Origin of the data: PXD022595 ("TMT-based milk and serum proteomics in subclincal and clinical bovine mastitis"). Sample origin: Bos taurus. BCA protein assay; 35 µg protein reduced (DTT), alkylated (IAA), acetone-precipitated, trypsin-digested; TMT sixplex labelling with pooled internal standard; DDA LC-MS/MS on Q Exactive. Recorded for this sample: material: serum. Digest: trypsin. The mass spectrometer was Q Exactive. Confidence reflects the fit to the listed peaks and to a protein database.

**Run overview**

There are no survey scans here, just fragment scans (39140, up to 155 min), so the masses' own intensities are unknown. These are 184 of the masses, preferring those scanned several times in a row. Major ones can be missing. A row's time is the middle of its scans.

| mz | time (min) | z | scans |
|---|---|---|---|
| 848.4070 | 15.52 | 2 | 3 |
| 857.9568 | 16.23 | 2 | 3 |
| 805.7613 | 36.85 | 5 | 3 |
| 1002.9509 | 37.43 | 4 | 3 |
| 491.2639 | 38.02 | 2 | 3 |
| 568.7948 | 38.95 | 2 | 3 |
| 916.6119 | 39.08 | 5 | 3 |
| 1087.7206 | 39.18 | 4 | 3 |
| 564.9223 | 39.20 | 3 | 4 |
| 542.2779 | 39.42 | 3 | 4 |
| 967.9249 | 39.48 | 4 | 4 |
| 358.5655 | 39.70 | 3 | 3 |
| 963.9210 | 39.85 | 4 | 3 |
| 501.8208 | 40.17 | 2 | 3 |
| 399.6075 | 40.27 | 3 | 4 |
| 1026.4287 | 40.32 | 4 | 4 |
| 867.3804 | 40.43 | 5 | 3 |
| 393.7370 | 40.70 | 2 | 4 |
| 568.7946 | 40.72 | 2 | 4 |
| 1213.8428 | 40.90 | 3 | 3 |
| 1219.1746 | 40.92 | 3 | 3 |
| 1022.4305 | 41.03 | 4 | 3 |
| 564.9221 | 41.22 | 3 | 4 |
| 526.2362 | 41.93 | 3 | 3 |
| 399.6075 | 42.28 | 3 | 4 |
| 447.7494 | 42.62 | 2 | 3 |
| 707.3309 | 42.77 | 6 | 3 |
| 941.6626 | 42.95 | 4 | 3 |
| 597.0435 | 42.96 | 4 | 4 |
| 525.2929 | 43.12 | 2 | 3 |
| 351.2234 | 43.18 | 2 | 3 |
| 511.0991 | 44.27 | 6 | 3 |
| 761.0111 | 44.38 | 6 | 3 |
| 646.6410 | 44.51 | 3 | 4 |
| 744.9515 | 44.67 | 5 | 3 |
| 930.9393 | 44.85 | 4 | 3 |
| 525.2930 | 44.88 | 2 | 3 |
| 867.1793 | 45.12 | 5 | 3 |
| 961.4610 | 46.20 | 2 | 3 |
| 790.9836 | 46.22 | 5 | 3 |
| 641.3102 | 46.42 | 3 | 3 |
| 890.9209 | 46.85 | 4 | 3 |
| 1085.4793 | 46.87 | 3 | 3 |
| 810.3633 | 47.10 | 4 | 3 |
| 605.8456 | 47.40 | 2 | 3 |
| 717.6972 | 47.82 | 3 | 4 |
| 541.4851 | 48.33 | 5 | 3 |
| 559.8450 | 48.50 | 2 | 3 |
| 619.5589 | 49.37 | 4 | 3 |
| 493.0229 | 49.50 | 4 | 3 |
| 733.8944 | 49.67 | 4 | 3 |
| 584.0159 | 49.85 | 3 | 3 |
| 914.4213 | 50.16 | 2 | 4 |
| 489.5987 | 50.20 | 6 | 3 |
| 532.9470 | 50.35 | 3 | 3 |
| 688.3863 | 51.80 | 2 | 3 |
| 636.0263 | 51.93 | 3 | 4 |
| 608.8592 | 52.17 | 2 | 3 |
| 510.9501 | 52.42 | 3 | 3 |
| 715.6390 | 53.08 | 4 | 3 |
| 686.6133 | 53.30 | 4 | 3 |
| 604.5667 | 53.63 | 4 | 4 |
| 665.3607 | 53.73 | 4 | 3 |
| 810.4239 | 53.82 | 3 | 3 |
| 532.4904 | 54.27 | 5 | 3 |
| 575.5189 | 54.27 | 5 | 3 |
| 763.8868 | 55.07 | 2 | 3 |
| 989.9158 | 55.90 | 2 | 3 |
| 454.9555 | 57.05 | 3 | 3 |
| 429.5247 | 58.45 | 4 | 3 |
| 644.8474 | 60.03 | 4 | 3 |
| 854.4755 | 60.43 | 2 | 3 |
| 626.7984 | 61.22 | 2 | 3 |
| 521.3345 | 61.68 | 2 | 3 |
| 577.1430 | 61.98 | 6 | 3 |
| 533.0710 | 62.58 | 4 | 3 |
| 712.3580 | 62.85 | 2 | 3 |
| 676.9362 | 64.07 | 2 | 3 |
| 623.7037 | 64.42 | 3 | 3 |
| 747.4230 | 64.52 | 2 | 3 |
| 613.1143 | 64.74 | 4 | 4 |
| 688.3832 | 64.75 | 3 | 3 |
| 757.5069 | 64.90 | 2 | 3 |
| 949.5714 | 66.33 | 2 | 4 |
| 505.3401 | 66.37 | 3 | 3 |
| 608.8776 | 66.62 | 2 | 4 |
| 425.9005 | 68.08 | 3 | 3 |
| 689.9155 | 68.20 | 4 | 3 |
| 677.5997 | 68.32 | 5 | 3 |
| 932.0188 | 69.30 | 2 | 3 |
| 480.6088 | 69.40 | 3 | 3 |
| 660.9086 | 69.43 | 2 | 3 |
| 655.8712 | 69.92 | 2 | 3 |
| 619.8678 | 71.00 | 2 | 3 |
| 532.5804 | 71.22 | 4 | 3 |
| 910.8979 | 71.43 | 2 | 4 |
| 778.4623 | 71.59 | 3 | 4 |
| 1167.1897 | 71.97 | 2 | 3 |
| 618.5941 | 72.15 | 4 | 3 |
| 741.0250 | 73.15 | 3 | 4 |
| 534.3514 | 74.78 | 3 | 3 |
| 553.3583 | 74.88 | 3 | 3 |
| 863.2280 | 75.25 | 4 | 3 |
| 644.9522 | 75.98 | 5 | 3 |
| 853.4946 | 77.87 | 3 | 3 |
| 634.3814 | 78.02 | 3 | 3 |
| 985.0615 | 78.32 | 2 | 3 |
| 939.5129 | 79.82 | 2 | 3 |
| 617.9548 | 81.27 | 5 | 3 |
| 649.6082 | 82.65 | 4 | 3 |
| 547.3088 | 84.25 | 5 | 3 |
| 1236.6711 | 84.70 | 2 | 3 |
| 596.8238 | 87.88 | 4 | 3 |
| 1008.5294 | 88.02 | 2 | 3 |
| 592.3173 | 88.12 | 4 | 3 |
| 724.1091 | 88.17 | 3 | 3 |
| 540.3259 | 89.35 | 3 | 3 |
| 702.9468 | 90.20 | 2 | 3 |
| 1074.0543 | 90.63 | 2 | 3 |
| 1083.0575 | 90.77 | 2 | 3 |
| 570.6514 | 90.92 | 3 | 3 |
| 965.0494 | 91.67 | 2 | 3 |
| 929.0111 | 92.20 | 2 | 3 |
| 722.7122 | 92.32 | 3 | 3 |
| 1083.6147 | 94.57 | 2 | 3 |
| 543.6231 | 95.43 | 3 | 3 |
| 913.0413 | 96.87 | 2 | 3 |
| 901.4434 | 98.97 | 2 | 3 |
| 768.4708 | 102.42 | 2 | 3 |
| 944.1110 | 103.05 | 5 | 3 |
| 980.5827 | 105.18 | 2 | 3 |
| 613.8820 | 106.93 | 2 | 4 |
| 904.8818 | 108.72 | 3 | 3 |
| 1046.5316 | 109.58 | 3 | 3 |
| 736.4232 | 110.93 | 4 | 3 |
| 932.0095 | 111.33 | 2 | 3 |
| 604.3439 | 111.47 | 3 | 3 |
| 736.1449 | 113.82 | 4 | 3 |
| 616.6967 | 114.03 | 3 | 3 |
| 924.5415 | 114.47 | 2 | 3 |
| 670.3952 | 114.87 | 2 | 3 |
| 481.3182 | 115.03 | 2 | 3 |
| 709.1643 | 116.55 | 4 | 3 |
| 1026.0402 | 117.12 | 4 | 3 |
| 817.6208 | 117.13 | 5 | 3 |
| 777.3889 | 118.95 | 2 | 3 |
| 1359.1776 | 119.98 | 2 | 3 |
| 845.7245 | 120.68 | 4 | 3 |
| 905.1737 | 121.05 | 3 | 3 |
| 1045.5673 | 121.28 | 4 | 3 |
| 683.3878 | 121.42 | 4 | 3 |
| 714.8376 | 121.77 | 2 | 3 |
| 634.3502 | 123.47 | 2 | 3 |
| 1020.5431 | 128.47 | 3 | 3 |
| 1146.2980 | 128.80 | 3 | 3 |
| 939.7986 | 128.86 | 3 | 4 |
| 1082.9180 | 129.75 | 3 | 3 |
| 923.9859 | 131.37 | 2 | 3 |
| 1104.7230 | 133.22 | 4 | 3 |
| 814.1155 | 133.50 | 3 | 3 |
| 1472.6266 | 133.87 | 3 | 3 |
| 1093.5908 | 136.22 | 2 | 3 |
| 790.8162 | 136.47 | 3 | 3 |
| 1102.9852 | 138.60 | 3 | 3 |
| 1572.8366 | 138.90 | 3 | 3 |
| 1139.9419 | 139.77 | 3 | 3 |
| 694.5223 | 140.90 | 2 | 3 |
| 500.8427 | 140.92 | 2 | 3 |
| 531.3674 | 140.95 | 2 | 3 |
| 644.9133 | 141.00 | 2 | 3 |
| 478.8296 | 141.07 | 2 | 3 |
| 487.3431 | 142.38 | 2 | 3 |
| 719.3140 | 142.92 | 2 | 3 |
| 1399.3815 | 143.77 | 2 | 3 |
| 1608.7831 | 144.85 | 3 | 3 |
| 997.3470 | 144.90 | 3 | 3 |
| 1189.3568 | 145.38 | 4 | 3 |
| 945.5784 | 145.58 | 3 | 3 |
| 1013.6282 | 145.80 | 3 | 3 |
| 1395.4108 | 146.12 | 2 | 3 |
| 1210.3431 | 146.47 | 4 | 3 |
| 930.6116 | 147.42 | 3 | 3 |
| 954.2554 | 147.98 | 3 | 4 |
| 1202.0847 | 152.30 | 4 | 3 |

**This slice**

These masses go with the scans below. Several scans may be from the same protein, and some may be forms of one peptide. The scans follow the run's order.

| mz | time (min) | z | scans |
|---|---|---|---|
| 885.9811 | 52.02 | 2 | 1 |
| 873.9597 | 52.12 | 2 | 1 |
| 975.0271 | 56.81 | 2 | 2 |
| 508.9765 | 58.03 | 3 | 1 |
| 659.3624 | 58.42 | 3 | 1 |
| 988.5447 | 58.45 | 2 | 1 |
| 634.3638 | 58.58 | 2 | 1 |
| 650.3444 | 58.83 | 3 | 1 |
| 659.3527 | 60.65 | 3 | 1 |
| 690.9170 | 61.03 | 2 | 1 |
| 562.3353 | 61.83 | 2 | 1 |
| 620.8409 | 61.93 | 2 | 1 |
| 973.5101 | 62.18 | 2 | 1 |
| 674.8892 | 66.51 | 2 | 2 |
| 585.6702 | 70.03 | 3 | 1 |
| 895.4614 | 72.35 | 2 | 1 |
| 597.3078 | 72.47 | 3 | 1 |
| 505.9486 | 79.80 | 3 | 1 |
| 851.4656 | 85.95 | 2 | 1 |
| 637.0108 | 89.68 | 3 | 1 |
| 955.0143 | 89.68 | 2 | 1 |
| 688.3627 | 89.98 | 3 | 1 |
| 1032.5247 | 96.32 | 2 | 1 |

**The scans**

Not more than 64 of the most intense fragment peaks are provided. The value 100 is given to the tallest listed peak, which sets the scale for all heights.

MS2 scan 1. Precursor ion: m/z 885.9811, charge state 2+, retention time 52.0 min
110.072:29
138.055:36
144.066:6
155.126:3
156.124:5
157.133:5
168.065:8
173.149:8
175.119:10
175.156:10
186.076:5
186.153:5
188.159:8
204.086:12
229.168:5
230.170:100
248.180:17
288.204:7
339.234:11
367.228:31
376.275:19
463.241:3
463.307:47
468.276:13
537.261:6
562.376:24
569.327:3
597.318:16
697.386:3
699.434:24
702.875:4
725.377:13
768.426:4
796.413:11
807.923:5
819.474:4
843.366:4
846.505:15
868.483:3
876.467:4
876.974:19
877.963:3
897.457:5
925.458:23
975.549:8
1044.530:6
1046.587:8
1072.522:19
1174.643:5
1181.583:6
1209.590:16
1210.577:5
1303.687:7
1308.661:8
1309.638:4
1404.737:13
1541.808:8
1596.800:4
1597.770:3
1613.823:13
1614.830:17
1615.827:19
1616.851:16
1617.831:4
What each peak is: imm. H = 110.072; cleaved tag = 230.170; a1 = 339.234; b1 = 367.228; y1 = 376.275; b6++ = 463.241; y2 = 463.307; b2 = 468.276; y3 = 562.376; a3 = 569.327; b3 = 597.318; a4 = 697.386; y4 = 699.434; y10++ = 702.875; b4 = 725.377; b5 = 796.413; y5 = 846.505; parent-H2O++ = 876.974; a6 = 897.457; b6 = 925.458; y6 = 975.549; a7 = 1044.530; y7 = 1046.587; b7 = 1072.522; y8 = 1174.643; a8 = 1181.583; b8 = 1209.590; y9 = 1303.687; b9 = 1308.661; y10 = 1404.737
Possible peptides:
  (+229.16)-HTEQAEFHVSK(+229.16) 99%
Source protein: Serpin A3-5 (SERPINA3-5, A2I7N1)

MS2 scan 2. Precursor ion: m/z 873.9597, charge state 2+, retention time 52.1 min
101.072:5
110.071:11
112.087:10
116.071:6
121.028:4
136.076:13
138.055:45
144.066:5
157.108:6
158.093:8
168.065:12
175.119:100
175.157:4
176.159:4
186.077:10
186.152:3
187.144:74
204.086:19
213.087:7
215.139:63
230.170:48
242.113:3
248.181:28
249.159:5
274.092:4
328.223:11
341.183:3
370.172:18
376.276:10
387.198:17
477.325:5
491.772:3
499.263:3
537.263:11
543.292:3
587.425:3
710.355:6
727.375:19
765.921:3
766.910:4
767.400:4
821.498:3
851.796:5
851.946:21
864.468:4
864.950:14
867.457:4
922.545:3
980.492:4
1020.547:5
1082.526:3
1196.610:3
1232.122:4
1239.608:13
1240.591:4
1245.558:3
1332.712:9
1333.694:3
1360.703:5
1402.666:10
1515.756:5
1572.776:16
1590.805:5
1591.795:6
What each peak is: imm. R-NH3 = 112.087; imm. Y = 136.076; y1-H2O = 157.108; y1-NH3 = 158.093; y1 = 175.119; a2 = 187.144; int PD = 213.087; b2 = 215.139; int PSG = 242.113; b3 = 328.223; int PSGV = 341.183; y3-NH3 = 370.172; y3 = 387.198; y9++ = 499.263; y5 = 543.292; y13++ = 710.355; y7 = 727.375; parent-H2O++ = 864.950; y9-NH3 = 980.492; b9 = 1020.547; y12-NH3 = 1239.608; b13 = 1360.703; y13-NH3 = 1402.666; y14-NH3 = 1515.756
Possible peptides:
  TIIYGTTNRPSGVPDR 90%
Source protein: a variant or close relative of IGL@ protein (IGL@, Q3T101)

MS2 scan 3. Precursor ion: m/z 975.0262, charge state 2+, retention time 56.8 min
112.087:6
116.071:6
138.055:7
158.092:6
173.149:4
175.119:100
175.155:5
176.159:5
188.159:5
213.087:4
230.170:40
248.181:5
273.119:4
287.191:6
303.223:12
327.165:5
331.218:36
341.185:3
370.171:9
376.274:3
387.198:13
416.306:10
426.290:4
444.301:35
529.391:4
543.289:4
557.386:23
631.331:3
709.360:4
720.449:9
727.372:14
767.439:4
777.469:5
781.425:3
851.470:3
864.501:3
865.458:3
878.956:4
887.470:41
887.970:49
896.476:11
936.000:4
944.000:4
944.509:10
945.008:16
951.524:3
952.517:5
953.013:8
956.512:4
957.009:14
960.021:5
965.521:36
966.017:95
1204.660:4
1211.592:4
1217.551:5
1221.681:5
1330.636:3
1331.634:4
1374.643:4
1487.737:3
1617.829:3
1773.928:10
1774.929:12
What each peak is: imm. R-NH3 = 112.087; y1-NH3 = 158.092; y1 = 175.119; int PD = 213.087; cleaved tag = 230.170; y2-NH3 = 273.119; a1 = 303.223; b1 = 331.218; y3-NH3 = 370.171; y3 = 387.198; a2 = 416.306; b2-H2O = 426.290; b2 = 444.301; a3 = 529.391; y5 = 543.289; b3 = 557.386; y7-H2O = 709.360; b4 = 720.449; y7 = 727.372; b5 = 777.469; b13++ = 781.425; b6 = 864.501; y8-H2O = 865.458; b15-NH3++ = 878.956; b15++ = 887.470; b15++ isotope = 887.970; parent-H2O++ = 965.521; parent-NH3++ = 966.017; b9-NH3 = 1204.660; b9 = 1221.681; y13-NH3 = 1374.643; y15 = 1617.829; b15 = 1773.928; b15 isotope = 1774.929
Possible peptides:
  (+229.16)-TIIYGSSNRPSGVPDR with an M+1 precursor 90%
Source protein: a variant or close relative of Ig-like domain-containing protein (A0A3Q1MIN7)

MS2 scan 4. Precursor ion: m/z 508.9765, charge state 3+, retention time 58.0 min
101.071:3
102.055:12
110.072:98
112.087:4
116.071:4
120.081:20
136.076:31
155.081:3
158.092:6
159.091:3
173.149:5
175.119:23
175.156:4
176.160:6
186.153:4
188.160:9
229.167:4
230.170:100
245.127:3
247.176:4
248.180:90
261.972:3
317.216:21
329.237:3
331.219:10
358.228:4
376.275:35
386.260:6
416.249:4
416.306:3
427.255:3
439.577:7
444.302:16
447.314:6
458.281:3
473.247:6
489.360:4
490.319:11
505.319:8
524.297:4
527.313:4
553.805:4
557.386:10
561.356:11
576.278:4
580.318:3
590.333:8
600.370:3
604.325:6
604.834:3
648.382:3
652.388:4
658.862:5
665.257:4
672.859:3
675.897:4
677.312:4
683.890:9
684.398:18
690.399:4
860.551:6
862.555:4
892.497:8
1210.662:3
What each peak is: imm. R-NH3 = 112.087; imm. Y = 136.076; y1-NH3 = 158.092; y1 = 175.119; cleaved tag = 230.170; y3++ = 317.216; b1 = 331.219; a2 = 416.306; b2 = 444.302; b3 = 557.386; b6 = 892.497
Possible peptides:
  (+229.16)-TLIYGDTK(+229.16)R 98%
Source protein: a variant or close relative of IGL@ protein (IGL@, Q3T101)

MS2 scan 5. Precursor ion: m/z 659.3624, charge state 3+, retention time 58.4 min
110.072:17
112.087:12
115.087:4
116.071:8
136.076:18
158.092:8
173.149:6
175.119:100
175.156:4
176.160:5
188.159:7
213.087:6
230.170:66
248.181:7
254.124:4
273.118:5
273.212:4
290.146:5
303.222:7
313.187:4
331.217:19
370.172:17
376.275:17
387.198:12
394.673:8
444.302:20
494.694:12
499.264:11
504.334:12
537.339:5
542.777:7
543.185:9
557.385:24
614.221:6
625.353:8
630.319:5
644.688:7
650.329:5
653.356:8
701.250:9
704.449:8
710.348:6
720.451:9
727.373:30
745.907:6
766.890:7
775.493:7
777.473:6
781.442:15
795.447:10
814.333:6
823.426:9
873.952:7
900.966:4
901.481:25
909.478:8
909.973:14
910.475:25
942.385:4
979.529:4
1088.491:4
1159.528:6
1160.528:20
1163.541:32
Relative to scan 2, this peptide measures about 229.16 Da heavier. Recurring here: scan 2's y1, y3, y7, y9++ and y13++. Moved by the same mass: scan 2's b2 to 444.302, b3 to 557.385.
What each peak is: imm. R-NH3 = 112.087; imm. Y = 136.076; y1-NH3 = 158.092; y1 = 175.119; int PD = 213.087; cleaved tag = 230.170; y2-NH3 = 273.118; y2 = 290.146; a1 = 303.222; b1 = 331.217; y3-NH3 = 370.172; y3 = 387.198; b2 = 444.302; y9++ = 499.264; b3 = 557.385; b9++ = 625.353; y6 = 630.319; parent-H2O+++ = 653.356; y13++ = 710.348; b4 = 720.451; y7 = 727.373; b12++ = 745.907; y14++ = 766.890; b5 = 777.473; b13++ = 795.447; y15++ = 823.426; b15++ = 901.481
Possible peptides:
  (+229.16)-TIIYGTTNRPSGVPDR 99%
Source protein: a variant or close relative of IGL@ protein (IGL@, Q3T101)

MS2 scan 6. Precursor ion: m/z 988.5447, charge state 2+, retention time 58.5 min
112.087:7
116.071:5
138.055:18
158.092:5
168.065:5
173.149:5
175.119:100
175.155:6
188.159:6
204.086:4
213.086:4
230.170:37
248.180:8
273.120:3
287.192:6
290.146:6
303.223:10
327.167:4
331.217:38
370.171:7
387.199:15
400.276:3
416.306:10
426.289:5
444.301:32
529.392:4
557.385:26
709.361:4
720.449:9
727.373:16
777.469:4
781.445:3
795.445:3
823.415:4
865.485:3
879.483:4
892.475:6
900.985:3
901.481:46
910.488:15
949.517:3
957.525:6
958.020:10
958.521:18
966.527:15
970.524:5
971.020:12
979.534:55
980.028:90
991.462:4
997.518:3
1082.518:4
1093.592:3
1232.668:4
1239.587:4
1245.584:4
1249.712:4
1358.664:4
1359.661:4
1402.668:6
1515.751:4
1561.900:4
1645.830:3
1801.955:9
The same neutral mass as scan 5, at another charge and at about the same time. Recurring here: that scan's b4, b5, b13++, b15++, y1, y2, y3 and y7.
What each peak is: imm. R-NH3 = 112.087; y1-NH3 = 158.092; y1 = 175.119; int PD = 213.086; cleaved tag = 230.170; y2-NH3 = 273.120; y2 = 290.146; a1 = 303.223; b1 = 331.217; y3-NH3 = 370.171; y3 = 387.199; a2 = 416.306; b2-H2O = 426.289; b2 = 444.301; a3 = 529.392; b3 = 557.385; y7-H2O = 709.361; b4 = 720.449; y7 = 727.373; b5 = 777.469; b13++ = 795.445; b15-H2O++ = 892.475; b15++ = 901.481; parent-H2O++ = 979.534; parent-NH3++ = 980.028; y9 = 997.518; b9 = 1249.712; y13-NH3 = 1402.668; y14-NH3 = 1515.751; b15 = 1801.955
Possible peptides:
  (+229.16)-TIIYGTTNRPSGVPDR 99%
Source protein: a variant or close relative of IGL@ protein (IGL@, Q3T101)

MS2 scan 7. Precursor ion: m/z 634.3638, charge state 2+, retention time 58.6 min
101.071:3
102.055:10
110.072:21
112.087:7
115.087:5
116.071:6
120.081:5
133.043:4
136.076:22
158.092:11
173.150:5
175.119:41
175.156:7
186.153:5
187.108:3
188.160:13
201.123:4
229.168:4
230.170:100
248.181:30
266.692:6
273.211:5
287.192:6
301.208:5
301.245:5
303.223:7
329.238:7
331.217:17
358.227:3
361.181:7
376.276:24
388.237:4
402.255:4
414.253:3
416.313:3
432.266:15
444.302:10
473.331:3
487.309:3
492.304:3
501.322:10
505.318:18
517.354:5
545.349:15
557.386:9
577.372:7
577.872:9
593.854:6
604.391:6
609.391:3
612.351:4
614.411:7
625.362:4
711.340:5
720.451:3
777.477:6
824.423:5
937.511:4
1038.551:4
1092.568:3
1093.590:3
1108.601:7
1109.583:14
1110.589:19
Relative to scan 5, this peptide measures about 708.35 Da lighter. Shared peaks include scan 5's b1, b2, b3, b4, b5 and y1.
What each peak is: imm. R-NH3 = 112.087; imm. Y = 136.076; y1-NH3 = 158.092; y1 = 175.119; cleaved tag = 230.170; a1 = 303.223; b1 = 331.217; a2 = 416.313; b2 = 444.302; b3 = 557.386; parent-H2O++ = 625.362; y6 = 711.340; b4 = 720.451; b5 = 777.477; y7 = 824.423; y8 = 937.511
Possible peptides:
  (+229.16)-TIIYGTTNR 99%
Source protein: a variant or close relative of IGL@ protein (IGL@, Q3T101)

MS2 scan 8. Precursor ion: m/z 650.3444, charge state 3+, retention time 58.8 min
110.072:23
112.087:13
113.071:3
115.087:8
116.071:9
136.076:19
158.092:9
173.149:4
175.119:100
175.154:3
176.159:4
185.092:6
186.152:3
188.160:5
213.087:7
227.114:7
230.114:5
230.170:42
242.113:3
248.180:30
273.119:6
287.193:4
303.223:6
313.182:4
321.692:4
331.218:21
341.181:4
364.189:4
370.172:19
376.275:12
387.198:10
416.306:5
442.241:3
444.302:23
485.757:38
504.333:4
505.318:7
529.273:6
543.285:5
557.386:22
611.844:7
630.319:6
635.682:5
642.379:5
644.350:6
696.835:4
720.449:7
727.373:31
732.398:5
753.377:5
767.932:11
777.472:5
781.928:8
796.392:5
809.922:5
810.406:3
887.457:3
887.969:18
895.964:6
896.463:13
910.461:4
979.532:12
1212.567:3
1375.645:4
What each peak is: imm. R-NH3 = 112.087; imm. Y = 136.076; y1-NH3 = 158.092; y1 = 175.119; int PS = 185.092; int PD = 213.087; cleaved tag = 230.170; int PSG = 242.113; y2-NH3 = 273.119; a1 = 303.223; b1 = 331.218; int PSGV = 341.181; y7++ = 364.189; y3-NH3 = 370.172; y3 = 387.198; a2 = 416.306; y8++ = 442.241; b2 = 444.302; y9++ = 485.757; y10++ = 529.273; y5 = 543.285; b3 = 557.386; y6 = 630.319; parent-H2O+++ = 644.350; y13++ = 696.835; b4 = 720.449; y7 = 727.373; y14++ = 753.377; b5 = 777.472; b13++ = 781.928; y15++ = 809.922; b15++ = 887.969; b7 = 979.532; y12-NH3 = 1212.567
Possible peptides:
  (+229.16)-TIIYGDSSRPSGVPDR 90%
Source protein: a variant or close relative of IGL@ protein (IGL@, Q3T101)

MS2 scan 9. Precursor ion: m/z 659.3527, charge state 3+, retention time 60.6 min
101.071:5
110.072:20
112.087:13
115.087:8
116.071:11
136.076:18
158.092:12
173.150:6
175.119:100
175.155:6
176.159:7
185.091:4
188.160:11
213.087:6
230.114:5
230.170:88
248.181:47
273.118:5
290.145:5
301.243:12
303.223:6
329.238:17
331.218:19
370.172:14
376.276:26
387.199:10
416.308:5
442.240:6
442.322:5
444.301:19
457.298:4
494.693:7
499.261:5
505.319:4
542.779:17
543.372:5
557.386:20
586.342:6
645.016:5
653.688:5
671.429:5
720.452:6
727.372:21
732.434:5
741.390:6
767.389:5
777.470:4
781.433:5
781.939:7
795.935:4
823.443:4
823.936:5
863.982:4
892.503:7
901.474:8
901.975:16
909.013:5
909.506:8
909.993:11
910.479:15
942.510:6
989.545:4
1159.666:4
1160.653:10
What each peak is: imm. R-NH3 = 112.087; imm. Y = 136.076; y1-NH3 = 158.092; y1 = 175.119; cleaved tag = 230.170; y2-NH3 = 273.118; y2 = 290.145; a1 = 303.223; b1 = 331.218; y3-NH3 = 370.172; y3 = 387.199; a2 = 416.308; y8++ = 442.240; b2 = 444.301; y9++ = 499.261; b3 = 557.386; b4 = 720.452; y7 = 727.372; b5 = 777.470; b15++ = 901.474; b15++ isotope = 901.975
Possible peptides:
  (+229.16)-TIIYGSDNRPSGVPDR 95%
Source protein: a variant or close relative of IGL@ protein (IGL@, Q3T101)

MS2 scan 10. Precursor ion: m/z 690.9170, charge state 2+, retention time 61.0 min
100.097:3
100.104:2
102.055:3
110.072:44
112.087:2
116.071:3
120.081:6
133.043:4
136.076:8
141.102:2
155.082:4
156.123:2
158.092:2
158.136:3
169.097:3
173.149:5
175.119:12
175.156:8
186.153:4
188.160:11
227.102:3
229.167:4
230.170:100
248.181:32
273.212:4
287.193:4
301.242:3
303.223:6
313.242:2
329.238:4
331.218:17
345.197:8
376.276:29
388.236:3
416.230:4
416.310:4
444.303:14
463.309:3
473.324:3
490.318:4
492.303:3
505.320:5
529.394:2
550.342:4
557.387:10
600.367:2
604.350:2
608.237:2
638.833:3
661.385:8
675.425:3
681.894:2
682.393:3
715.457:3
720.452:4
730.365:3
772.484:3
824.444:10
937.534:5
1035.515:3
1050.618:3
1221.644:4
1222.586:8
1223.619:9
What each peak is: imm. Y = 136.076; cleaved tag = 230.170; a1 = 303.223; b1 = 331.218; y1 = 376.276; a2 = 416.310; b2 = 444.303; y2 = 490.318; a3 = 529.394; b3 = 557.387; y4 = 661.385; b4 = 720.452; y5 = 824.444; y6 = 937.534; y7 = 1050.618
Possible peptides:
  (+229.16)-TLIYNGNK(+229.16) 98%
Source protein: a variant or close relative of IGL@ protein (IGL@, Q3T101)

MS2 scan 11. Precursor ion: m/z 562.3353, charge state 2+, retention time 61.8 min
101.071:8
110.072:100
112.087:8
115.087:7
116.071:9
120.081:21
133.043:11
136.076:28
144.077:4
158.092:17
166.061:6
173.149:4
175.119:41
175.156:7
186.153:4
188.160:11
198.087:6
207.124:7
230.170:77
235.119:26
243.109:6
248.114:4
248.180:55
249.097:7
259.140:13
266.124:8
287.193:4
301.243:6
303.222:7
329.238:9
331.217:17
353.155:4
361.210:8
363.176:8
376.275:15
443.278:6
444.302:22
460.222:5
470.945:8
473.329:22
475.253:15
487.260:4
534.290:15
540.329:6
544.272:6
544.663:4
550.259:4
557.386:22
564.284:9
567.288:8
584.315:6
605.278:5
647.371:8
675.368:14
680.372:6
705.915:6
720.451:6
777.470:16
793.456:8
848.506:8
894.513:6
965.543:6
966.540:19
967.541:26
What each peak is: imm. R-NH3 = 112.087; imm. Y = 136.076; y1-NH3 = 158.092; y1 = 175.119; cleaved tag = 230.170; y2-NH3 = 259.140; a1 = 303.222; b1 = 331.217; b2 = 444.302; y5-NH3 = 550.259; b3 = 557.386; y5 = 567.288; y6 = 680.372; b4 = 720.451; b5 = 777.470; y7 = 793.456; b6 = 848.506
Possible peptides:
  (+229.16)-TLIYGATR 99%
Source protein: a variant or close relative of IGL@ protein (IGL@, Q3T101)

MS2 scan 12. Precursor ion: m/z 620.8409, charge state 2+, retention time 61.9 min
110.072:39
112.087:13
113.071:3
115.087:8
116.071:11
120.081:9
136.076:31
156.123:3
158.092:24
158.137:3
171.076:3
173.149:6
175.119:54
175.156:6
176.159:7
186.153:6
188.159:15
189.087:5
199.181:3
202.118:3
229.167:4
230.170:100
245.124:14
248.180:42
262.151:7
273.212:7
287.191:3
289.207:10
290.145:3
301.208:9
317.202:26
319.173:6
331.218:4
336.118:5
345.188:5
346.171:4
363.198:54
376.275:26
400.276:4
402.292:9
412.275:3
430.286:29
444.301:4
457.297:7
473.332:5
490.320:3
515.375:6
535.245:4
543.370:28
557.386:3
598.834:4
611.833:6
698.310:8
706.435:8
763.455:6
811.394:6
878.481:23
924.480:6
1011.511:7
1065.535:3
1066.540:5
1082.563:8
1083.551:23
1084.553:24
What each peak is: imm. R-NH3 = 112.087; imm. Y = 136.076; y1-NH3 = 158.092; int TS-H2O = 171.076; y1 = 175.119; int TS = 189.087; cleaved tag = 230.170; y2-NH3 = 245.124; y2 = 262.151; b1 = 331.218; int YGD = 336.118; y3-H2O = 345.188; y3-NH3 = 346.171; y3 = 363.198; a2 = 402.292; b2-H2O = 412.275; b2 = 430.286; a3 = 515.375; y5 = 535.245; b3 = 543.370; parent-H2O++ = 611.833; y6 = 698.310; b4 = 706.435; b5 = 763.455; y7 = 811.394; b6 = 878.481
Possible peptides:
  (+229.16)-TVIYGDTSR 99%
Source protein: a variant or close relative of IGL@ protein (IGL@, Q3T101)

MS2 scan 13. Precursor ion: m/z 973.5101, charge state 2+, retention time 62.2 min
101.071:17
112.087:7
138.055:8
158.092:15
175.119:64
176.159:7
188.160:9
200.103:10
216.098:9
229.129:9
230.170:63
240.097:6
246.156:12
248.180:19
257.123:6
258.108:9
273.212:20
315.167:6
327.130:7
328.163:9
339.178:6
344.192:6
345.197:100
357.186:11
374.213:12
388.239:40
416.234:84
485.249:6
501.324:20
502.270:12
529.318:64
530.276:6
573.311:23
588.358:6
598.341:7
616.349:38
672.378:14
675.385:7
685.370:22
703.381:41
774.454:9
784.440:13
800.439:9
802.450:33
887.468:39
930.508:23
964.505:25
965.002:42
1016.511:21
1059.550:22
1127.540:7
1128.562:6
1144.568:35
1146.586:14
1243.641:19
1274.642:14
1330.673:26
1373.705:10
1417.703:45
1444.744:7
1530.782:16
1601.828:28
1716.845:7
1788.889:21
What each peak is: imm. Q = 101.071; imm. R-NH3 = 112.087; y1-NH3 = 158.092; y1 = 175.119; int AQ = 200.103; int SQ = 216.098; y2-NH3 = 229.129; cleaved tag = 230.170; int QE-H2O = 240.097; y2 = 246.156; int QQ = 257.123; int QE = 258.108; int SVQ = 315.167; int AQQ = 328.163; b1 = 345.197; y3-NH3 = 357.186; y3 = 374.213; a2 = 388.239; b2 = 416.234; y4-NH3 = 485.249; a3 = 501.324; y4 = 502.270; b3 = 529.318; y5 = 573.311; a4 = 588.358; b4-H2O = 598.341; b4 = 616.349; y6 = 672.378; a5 = 675.385; b5-H2O = 685.370; b5 = 703.381; a6 = 774.454; b6-H2O = 784.440; y7 = 800.439; b6 = 802.450; y8 = 887.468; b7 = 930.508; parent-H2O++ = 964.505; parent-NH3++ = 965.002; y9 = 1016.511; b8 = 1059.550; y10-NH3 = 1127.540; b9-H2O = 1128.562; y10 = 1144.568; b9 = 1146.586; y11 = 1243.641; b10 = 1274.642; y12 = 1330.673; b11 = 1373.705; y13 = 1417.703; b12 = 1444.744; y14 = 1530.782; y15 = 1601.828
Possible peptides:
  (+229.16)-DALSSVQESQVAQQAR 99%
Source protein: Apolipoprotein C-III (APOC3, P19035)

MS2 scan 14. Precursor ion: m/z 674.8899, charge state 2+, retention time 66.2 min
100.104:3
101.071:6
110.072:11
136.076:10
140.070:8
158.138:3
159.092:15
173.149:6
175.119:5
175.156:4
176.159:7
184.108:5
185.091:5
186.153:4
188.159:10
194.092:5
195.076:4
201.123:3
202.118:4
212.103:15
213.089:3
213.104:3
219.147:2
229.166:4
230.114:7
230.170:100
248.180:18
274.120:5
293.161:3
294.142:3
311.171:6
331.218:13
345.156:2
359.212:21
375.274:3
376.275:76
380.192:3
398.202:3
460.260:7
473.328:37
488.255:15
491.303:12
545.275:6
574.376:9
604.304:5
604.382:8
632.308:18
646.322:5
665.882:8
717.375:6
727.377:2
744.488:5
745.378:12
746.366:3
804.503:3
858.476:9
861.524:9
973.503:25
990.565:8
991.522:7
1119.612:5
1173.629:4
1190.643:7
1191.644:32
What each peak is: cleaved tag = 230.170; a1 = 331.218; b1 = 359.212; y1 = 376.275; a2 = 460.260; b2 = 488.255; y2 = 491.303; b3 = 545.275; y3 = 604.382; b4 = 632.308; parent-H2O++ = 665.882; b5-H2O = 727.377; y5 = 804.503; b6 = 858.476; y6 = 861.524; b7 = 973.503; y7 = 990.565
Possible peptides:
  (+229.16)-EEGSLLDK(+229.16) 99%
Source protein: Apolipoprotein C-III (APOC3, P19035)

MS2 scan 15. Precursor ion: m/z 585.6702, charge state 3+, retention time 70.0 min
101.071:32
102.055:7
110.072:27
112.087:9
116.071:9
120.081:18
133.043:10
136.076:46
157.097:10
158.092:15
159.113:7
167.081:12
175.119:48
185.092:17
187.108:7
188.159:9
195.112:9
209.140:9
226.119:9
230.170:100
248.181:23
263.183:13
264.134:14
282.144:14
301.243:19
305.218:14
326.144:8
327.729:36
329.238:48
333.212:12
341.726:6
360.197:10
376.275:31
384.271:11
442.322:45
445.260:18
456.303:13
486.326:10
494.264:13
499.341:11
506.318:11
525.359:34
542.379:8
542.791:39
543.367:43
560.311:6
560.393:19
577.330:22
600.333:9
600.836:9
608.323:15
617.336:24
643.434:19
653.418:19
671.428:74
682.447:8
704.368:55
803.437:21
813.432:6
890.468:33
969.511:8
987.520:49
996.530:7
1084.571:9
What each peak is: imm. Q = 101.071; imm. R-NH3 = 112.087; int PS-CO = 157.097; y1-NH3 = 158.092; int SV-CO = 159.113; int PS-H2O = 167.081; y1 = 175.119; int PS = 185.092; int SV = 187.108; int PP = 195.112; int QP = 226.119; cleaved tag = 230.170; int PPS-H2O = 264.134; int PPS = 282.144; a1 = 301.243; b1 = 329.238; y3 = 360.197; b2 = 442.322; y10++ = 494.264; b3-H2O = 525.359; y11++ = 542.791; b3 = 543.367; y5 = 560.311; y6 = 617.336; a4 = 643.434; b4-H2O = 653.418; b4 = 671.428; y7 = 704.368; y8 = 803.437; y9 = 890.468; y10-H2O = 969.511; y10 = 987.520; y11 = 1084.571
Possible peptides:
  (+229.16)-VLTQPPSVSGSLGQR 99%
Source protein: a variant or close relative of IGL@ protein (IGL@, Q3T101)

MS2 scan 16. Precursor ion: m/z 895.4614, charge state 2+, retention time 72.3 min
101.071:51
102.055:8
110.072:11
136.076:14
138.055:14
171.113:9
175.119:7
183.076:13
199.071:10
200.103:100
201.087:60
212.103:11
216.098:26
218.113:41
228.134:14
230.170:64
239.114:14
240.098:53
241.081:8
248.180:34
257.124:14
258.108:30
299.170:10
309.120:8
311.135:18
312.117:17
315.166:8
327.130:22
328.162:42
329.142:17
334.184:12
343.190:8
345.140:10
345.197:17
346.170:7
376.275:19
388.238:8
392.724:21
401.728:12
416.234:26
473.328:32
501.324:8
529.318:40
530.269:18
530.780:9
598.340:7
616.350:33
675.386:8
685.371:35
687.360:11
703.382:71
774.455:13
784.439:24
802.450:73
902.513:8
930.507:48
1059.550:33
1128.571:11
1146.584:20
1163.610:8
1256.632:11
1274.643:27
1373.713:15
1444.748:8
Compared with scan 13, this peptide measures about 156.10 Da lighter. Recurring here: scan 13's b5, b6, b7, b8, b9, b10, b11 and b12. Shifted by that mass: that scan's y3 to 218.113 (y2 here), y4 to 346.170 (y3 here).
What each peak is: imm. Q = 101.071; imm. E = 102.055; int VA = 171.113; y2-H2O = 200.103; y2-NH3 = 201.087; int SQ = 216.098; y2 = 218.113; int VQ = 228.134; cleaved tag = 230.170; int QE-H2O = 240.098; int QQ = 257.124; int QE = 258.108; int QVA = 299.170; int SVQ = 315.166; int QES-H2O = 327.130; y3-H2O = 328.162; y3-NH3 = 329.142; int QES = 345.140; b1 = 345.197; y3 = 346.170; a2 = 388.238; b2 = 416.234; a3 = 501.324; b3 = 529.318; b4-H2O = 598.340; b4 = 616.350; a5 = 675.386; b5-H2O = 685.371; b5 = 703.382; a6 = 774.455; b6-H2O = 784.439; b6 = 802.450; a7 = 902.513; b7 = 930.507; b8 = 1059.550; b9-H2O = 1128.571; b9 = 1146.584; b10-H2O = 1256.632; b10 = 1274.643; b11 = 1373.713; b12 = 1444.748
Possible peptides:
  (+229.16)-DALSSVQESQVAQQA 99%
Source protein: Apolipoprotein C-III (APOC3, P19035)

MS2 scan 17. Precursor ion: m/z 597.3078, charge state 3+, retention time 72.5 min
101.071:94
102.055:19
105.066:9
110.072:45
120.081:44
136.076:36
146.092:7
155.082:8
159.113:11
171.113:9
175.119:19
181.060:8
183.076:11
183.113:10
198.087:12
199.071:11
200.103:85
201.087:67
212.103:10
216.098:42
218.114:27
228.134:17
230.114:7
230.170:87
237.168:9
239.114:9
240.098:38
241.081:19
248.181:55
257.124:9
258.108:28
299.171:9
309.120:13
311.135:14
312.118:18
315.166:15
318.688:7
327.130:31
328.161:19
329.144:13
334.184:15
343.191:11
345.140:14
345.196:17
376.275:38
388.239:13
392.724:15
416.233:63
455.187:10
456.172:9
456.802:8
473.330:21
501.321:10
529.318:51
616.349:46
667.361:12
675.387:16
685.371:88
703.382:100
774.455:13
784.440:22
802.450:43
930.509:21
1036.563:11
Same neutral mass as scan 16, in a different charge state and at about the same time. Shared peaks include scan 16's b1, b2, b3, b4, b5, b6, b7 and y2.
What each peak is: imm. Q = 101.071; imm. E = 102.055; y2-H2O = 200.103; y2-NH3 = 201.087; y2 = 218.114; cleaved tag = 230.170; int QVA = 299.171; int SVQ = 315.166; int QES-H2O = 327.130; y3-H2O = 328.161; y3-NH3 = 329.144; int QES = 345.140; b1 = 345.196; a2 = 388.239; b2 = 416.233; a3 = 501.321; b3 = 529.318; b4 = 616.349; a5 = 675.387; b5-H2O = 685.371; b5 = 703.382; a6 = 774.455; b6-H2O = 784.440; b6 = 802.450; b7 = 930.509
Possible peptides:
  (+229.16)-DALSSVQESQVAQQA 99%
Source protein: Apolipoprotein C-III (APOC3, P19035)

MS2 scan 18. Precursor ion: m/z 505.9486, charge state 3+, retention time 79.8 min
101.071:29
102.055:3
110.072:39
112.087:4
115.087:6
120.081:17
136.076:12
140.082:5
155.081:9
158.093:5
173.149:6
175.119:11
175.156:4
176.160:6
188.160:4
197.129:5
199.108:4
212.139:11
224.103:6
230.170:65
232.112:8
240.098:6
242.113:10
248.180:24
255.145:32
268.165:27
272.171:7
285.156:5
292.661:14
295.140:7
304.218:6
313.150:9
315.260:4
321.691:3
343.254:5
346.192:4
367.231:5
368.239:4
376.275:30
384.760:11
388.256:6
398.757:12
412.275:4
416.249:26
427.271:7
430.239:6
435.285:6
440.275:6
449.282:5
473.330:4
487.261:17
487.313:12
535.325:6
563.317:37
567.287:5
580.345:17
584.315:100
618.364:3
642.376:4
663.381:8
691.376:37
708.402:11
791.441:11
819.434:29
What each peak is: imm. Q = 101.071; imm. R-NH3 = 112.087; imm. F = 120.081; int PG = 155.081; y1-NH3 = 158.093; y1 = 175.119; int PGS-H2O = 224.103; cleaved tag = 230.170; int PGS = 242.113; y2-NH3 = 255.145; int IPG = 268.165; y2 = 272.171; y6++ = 292.661; int PGSA = 313.150; a1 = 388.256; b1 = 416.249; y4 = 430.239; y5 = 487.261; a2 = 535.325; b2 = 563.317; y6-NH3 = 567.287; y6 = 584.315; a3 = 663.381; b3 = 691.376; a4 = 791.441; b4 = 819.434
Possible peptides:
  (+229.16)-WFQQIPGSAPR 99%
Source protein: a variant or close relative of IGL@ protein (IGL@, Q3T101)

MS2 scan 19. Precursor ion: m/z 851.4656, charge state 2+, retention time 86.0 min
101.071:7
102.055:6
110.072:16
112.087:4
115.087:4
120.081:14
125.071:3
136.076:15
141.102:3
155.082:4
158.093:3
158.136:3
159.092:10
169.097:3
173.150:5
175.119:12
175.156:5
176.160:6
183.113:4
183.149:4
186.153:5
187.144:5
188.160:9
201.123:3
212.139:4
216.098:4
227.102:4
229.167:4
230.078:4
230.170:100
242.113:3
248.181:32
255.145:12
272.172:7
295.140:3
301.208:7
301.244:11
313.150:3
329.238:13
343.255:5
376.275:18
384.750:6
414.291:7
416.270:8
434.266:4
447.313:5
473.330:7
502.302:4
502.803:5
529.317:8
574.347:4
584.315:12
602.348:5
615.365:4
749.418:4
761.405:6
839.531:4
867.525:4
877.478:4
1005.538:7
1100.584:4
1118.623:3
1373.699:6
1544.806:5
Compared with scan 18, the neutral mass is about 186.09 Da heavier. Recurring here: scan 18's y1, y2 and y6. Shifted by that mass: scan 18's b1 to 602.348 (b3 here), b2 to 749.418 (b4 here), b3 to 877.478 (b5 here), b4 to 1005.538 (b6 here).
What each peak is: imm. Q = 101.071; imm. R-NH3 = 112.087; imm. F = 120.081; y1-NH3 = 158.093; imm. W = 159.092; y1 = 175.119; int GSA = 216.098; cleaved tag = 230.170; int PGS = 242.113; y2-NH3 = 255.145; y2 = 272.172; a1 = 301.244; int PGSA = 313.150; b1 = 329.238; b2 = 416.270; y6 = 584.315; b3 = 602.348; b4 = 749.418; b5 = 877.478; b6 = 1005.538; y10 = 1100.584; b7 = 1118.623; y12 = 1373.699
Possible peptides:
  (+229.16)-VSWFQQIPGSAPR 99%
Source protein: a variant or close relative of IGL@ protein (IGL@, Q3T101)

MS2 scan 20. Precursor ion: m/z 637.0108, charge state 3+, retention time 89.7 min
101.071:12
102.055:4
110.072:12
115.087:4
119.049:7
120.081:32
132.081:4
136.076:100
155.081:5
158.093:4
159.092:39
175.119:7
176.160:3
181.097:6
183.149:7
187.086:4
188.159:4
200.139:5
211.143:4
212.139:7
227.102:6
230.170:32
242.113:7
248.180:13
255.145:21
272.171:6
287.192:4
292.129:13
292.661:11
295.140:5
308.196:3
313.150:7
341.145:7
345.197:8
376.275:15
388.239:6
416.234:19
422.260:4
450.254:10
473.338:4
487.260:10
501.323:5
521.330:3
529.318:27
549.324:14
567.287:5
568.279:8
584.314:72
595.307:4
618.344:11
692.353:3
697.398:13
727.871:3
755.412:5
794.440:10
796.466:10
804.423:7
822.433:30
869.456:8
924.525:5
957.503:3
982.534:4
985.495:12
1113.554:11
What each peak is: imm. Q = 101.071; imm. Y = 136.076; int PG = 155.081; y1-NH3 = 158.093; imm. W = 159.092; y1 = 175.119; int IP-CO = 183.149; int IP = 211.143; cleaved tag = 230.170; int PGS = 242.113; y2-NH3 = 255.145; y2 = 272.171; b1 = 287.192; int YQ = 292.129; y6++ = 292.661; int PGSA = 313.150; a2 = 422.260; b2 = 450.254; y5 = 487.260; a3 = 521.330; b3 = 549.324; y6-NH3 = 567.287; y6 = 584.314; b4-H2O = 618.344; y7 = 697.398; a5 = 794.440; y8 = 796.466; b5-H2O = 804.423; b5 = 822.433; y9 = 924.525; a6 = 957.503; b6 = 985.495; b7 = 1113.554
Possible peptides:
  (+229.16)-GYVSWYQVIPGSAPR 99%
Source protein: a variant or close relative of IGL@ protein (IGL@, Q3T101)

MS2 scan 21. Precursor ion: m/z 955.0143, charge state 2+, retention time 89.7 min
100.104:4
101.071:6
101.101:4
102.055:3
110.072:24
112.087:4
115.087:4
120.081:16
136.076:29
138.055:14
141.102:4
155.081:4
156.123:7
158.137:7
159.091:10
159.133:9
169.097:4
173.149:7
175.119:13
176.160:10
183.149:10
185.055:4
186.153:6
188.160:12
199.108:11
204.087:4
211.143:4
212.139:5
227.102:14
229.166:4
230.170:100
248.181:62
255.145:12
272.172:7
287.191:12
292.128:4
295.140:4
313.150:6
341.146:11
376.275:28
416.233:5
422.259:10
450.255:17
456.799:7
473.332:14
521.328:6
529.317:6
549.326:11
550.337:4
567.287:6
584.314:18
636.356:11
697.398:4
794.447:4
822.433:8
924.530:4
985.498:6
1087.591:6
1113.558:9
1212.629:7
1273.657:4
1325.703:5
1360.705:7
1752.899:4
Same neutral mass as scan 20, at another charge and at about the same time. Shared peaks include scan 20's b5, b6, b7, y1, y2, y6, y7 and y9.
What each peak is: imm. Q = 101.071; imm. R-NH3 = 112.087; imm. Y = 136.076; imm. W = 159.091; y1 = 175.119; cleaved tag = 230.170; y2-NH3 = 255.145; y2 = 272.172; b1 = 287.191; int PGSA = 313.150; a2 = 422.259; b2 = 450.255; a3 = 521.328; b3 = 549.326; y6-NH3 = 567.287; y6 = 584.314; b4 = 636.356; y7 = 697.398; b5 = 822.433; y9 = 924.530; b6 = 985.498; y10 = 1087.591; b7 = 1113.558; b8 = 1212.629; y11 = 1273.657; b9 = 1325.703; y12 = 1360.705
Possible peptides:
  (+229.16)-GYVSWYQVIPGSAPR 99%
Source protein: a variant or close relative of IGL@ protein (IGL@, Q3T101)

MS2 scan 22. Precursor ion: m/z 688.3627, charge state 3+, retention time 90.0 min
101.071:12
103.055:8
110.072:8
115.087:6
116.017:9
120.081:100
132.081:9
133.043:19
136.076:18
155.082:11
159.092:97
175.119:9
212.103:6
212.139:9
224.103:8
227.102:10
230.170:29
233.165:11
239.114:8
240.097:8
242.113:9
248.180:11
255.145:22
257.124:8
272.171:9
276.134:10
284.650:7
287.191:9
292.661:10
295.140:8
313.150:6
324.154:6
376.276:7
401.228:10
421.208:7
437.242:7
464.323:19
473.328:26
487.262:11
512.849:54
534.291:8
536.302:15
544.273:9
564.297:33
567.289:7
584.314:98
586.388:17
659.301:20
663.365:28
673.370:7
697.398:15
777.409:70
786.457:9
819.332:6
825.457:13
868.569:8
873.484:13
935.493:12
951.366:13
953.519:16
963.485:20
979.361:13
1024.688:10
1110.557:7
Relative to scan 18, the neutral mass is about 547.24 Da heavier. Shared peaks include that scan's y1, y2, y5, y6 and y6++. Shifted by that mass: scan 18's b1 to 963.485 (b6 here), b2 to 1110.557 (b7 here).
What each peak is: imm. Q = 101.071; imm. F = 120.081; imm. Y = 136.076; int PG = 155.082; imm. W = 159.092; y1 = 175.119; int PGS-H2O = 224.103; cleaved tag = 230.170; int PGS = 242.113; y2-NH3 = 255.145; int QQ = 257.124; y2 = 272.171; int FQ = 276.134; b1 = 287.191; y6++ = 292.661; int PGSA = 313.150; y5 = 487.262; a3 = 536.302; b3 = 564.297; y6-NH3 = 567.289; y6 = 584.314; b4 = 663.365; y7 = 697.398; b5 = 777.409; y8 = 825.457; a6 = 935.493; y9 = 953.519; b6 = 963.485; b7 = 1110.557
Possible peptides:
  (+229.16)-GNYVNWFQQIPGSAPR 99%
Source protein: a variant or close relative of IGL@ protein (IGL@, Q3T101)

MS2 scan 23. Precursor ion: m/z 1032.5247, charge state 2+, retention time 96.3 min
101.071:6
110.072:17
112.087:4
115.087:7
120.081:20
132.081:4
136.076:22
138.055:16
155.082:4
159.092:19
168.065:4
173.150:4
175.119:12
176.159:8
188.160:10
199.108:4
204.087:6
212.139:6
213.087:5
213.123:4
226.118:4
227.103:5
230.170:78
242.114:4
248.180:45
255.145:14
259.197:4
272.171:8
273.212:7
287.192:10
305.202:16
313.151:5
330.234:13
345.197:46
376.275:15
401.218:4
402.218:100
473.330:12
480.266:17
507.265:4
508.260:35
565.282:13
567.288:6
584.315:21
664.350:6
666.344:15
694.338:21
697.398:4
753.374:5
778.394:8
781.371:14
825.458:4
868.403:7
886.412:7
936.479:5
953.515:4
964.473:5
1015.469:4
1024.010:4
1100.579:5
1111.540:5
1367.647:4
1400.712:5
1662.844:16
Relative to scan 22, this peptide measures about 0.97 Da heavier. Shared peaks include that scan's b1, y1, y2, y6, y7, y8 and y9. Moved by the same mass: scan 22's b5 to 778.394, b6 to 964.473, b7 to 1111.540.
What each peak is: imm. Q = 101.071; imm. R-NH3 = 112.087; imm. F = 120.081; imm. Y = 136.076; imm. W = 159.092; y1 = 175.119; cleaved tag = 230.170; int PGS = 242.114; y2-NH3 = 255.145; a1 = 259.197; y2 = 272.171; b1 = 287.192; int PGSA = 313.151; b2 = 402.218; b3 = 565.282; y6-NH3 = 567.288; y6 = 584.315; b4 = 664.350; y7 = 697.398; b5 = 778.394; y8 = 825.458; a6 = 936.479; y9 = 953.515; b6 = 964.473; parent-NH3++ = 1024.010; y10 = 1100.579; b7 = 1111.540; b9 = 1367.647; y12 = 1400.712; y14 = 1662.844
Possible peptides:
  (+229.16)-GN(+0.98)YVNWFQQIPGSAPR 99%
Source protein: a variant or close relative of IGL@ protein (IGL@, Q3T101)

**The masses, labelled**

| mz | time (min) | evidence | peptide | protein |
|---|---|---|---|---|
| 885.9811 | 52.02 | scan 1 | (+229.16)-HTEQAEFHVSK(+229.16) | SERPINA3-5 |
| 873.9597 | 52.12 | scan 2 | TIIYGTTNRPSGVPDR | a variant or close relative of IGL@ |
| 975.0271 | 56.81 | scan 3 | (+229.16)-TIIYGSSNRPSGVPDR with an M+1 precursor | a variant or close relative of Ig-like domain-containing protein (A0A3Q1MIN7) |
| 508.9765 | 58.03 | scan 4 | (+229.16)-TLIYGDTK(+229.16)R | a variant or close relative of IGL@ |
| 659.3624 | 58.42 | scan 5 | (+229.16)-TIIYGTTNRPSGVPDR | a variant or close relative of IGL@ |
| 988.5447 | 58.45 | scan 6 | (+229.16)-TIIYGTTNRPSGVPDR | a variant or close relative of IGL@ |
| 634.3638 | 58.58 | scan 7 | (+229.16)-TIIYGTTNR | a variant or close relative of IGL@ |
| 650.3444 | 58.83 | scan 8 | (+229.16)-TIIYGDSSRPSGVPDR | a variant or close relative of IGL@ |
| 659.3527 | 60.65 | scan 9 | (+229.16)-TIIYGSDNRPSGVPDR | a variant or close relative of IGL@ |
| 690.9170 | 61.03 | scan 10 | (+229.16)-TLIYNGNK(+229.16) | a variant or close relative of IGL@ |
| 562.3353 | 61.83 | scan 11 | (+229.16)-TLIYGATR | a variant or close relative of IGL@ |
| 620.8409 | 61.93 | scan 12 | (+229.16)-TVIYGDTSR | a variant or close relative of IGL@ |
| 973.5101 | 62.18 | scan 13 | (+229.16)-DALSSVQESQVAQQAR | APOC3 |
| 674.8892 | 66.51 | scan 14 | (+229.16)-EEGSLLDK(+229.16) | APOC3 |
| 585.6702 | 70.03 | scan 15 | (+229.16)-VLTQPPSVSGSLGQR | a variant or close relative of IGL@ |
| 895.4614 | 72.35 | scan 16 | (+229.16)-DALSSVQESQVAQQA | APOC3 |
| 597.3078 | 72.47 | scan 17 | (+229.16)-DALSSVQESQVAQQA | APOC3 |
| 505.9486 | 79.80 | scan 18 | (+229.16)-WFQQIPGSAPR | a variant or close relative of IGL@ |
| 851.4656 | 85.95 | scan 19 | (+229.16)-VSWFQQIPGSAPR | a variant or close relative of IGL@ |
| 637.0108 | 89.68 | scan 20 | (+229.16)-GYVSWYQVIPGSAPR | a variant or close relative of IGL@ |
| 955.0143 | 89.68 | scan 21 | (+229.16)-GYVSWYQVIPGSAPR | a variant or close relative of IGL@ |
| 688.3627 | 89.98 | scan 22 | (+229.16)-GNYVNWFQQIPGSAPR | a variant or close relative of IGL@ |
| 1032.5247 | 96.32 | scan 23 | (+229.16)-GN(+0.98)YVNWFQQIPGSAPR | a variant or close relative of IGL@ |

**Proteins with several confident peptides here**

- Scans 2, 4, 5, 6, 7, 8, 9, 10, 11, 12, 15, 18, 19, 20, 21, 22 and 23: 13 peptides of IGL@ protein (IGL@, Q3T101) or of its close relatives.
- Scans 13, 14, 16 and 17: 3 peptides of Apolipoprotein C-III (APOC3, P19035). These scans cover residues 24-31 and 45-60 of its 96 residues.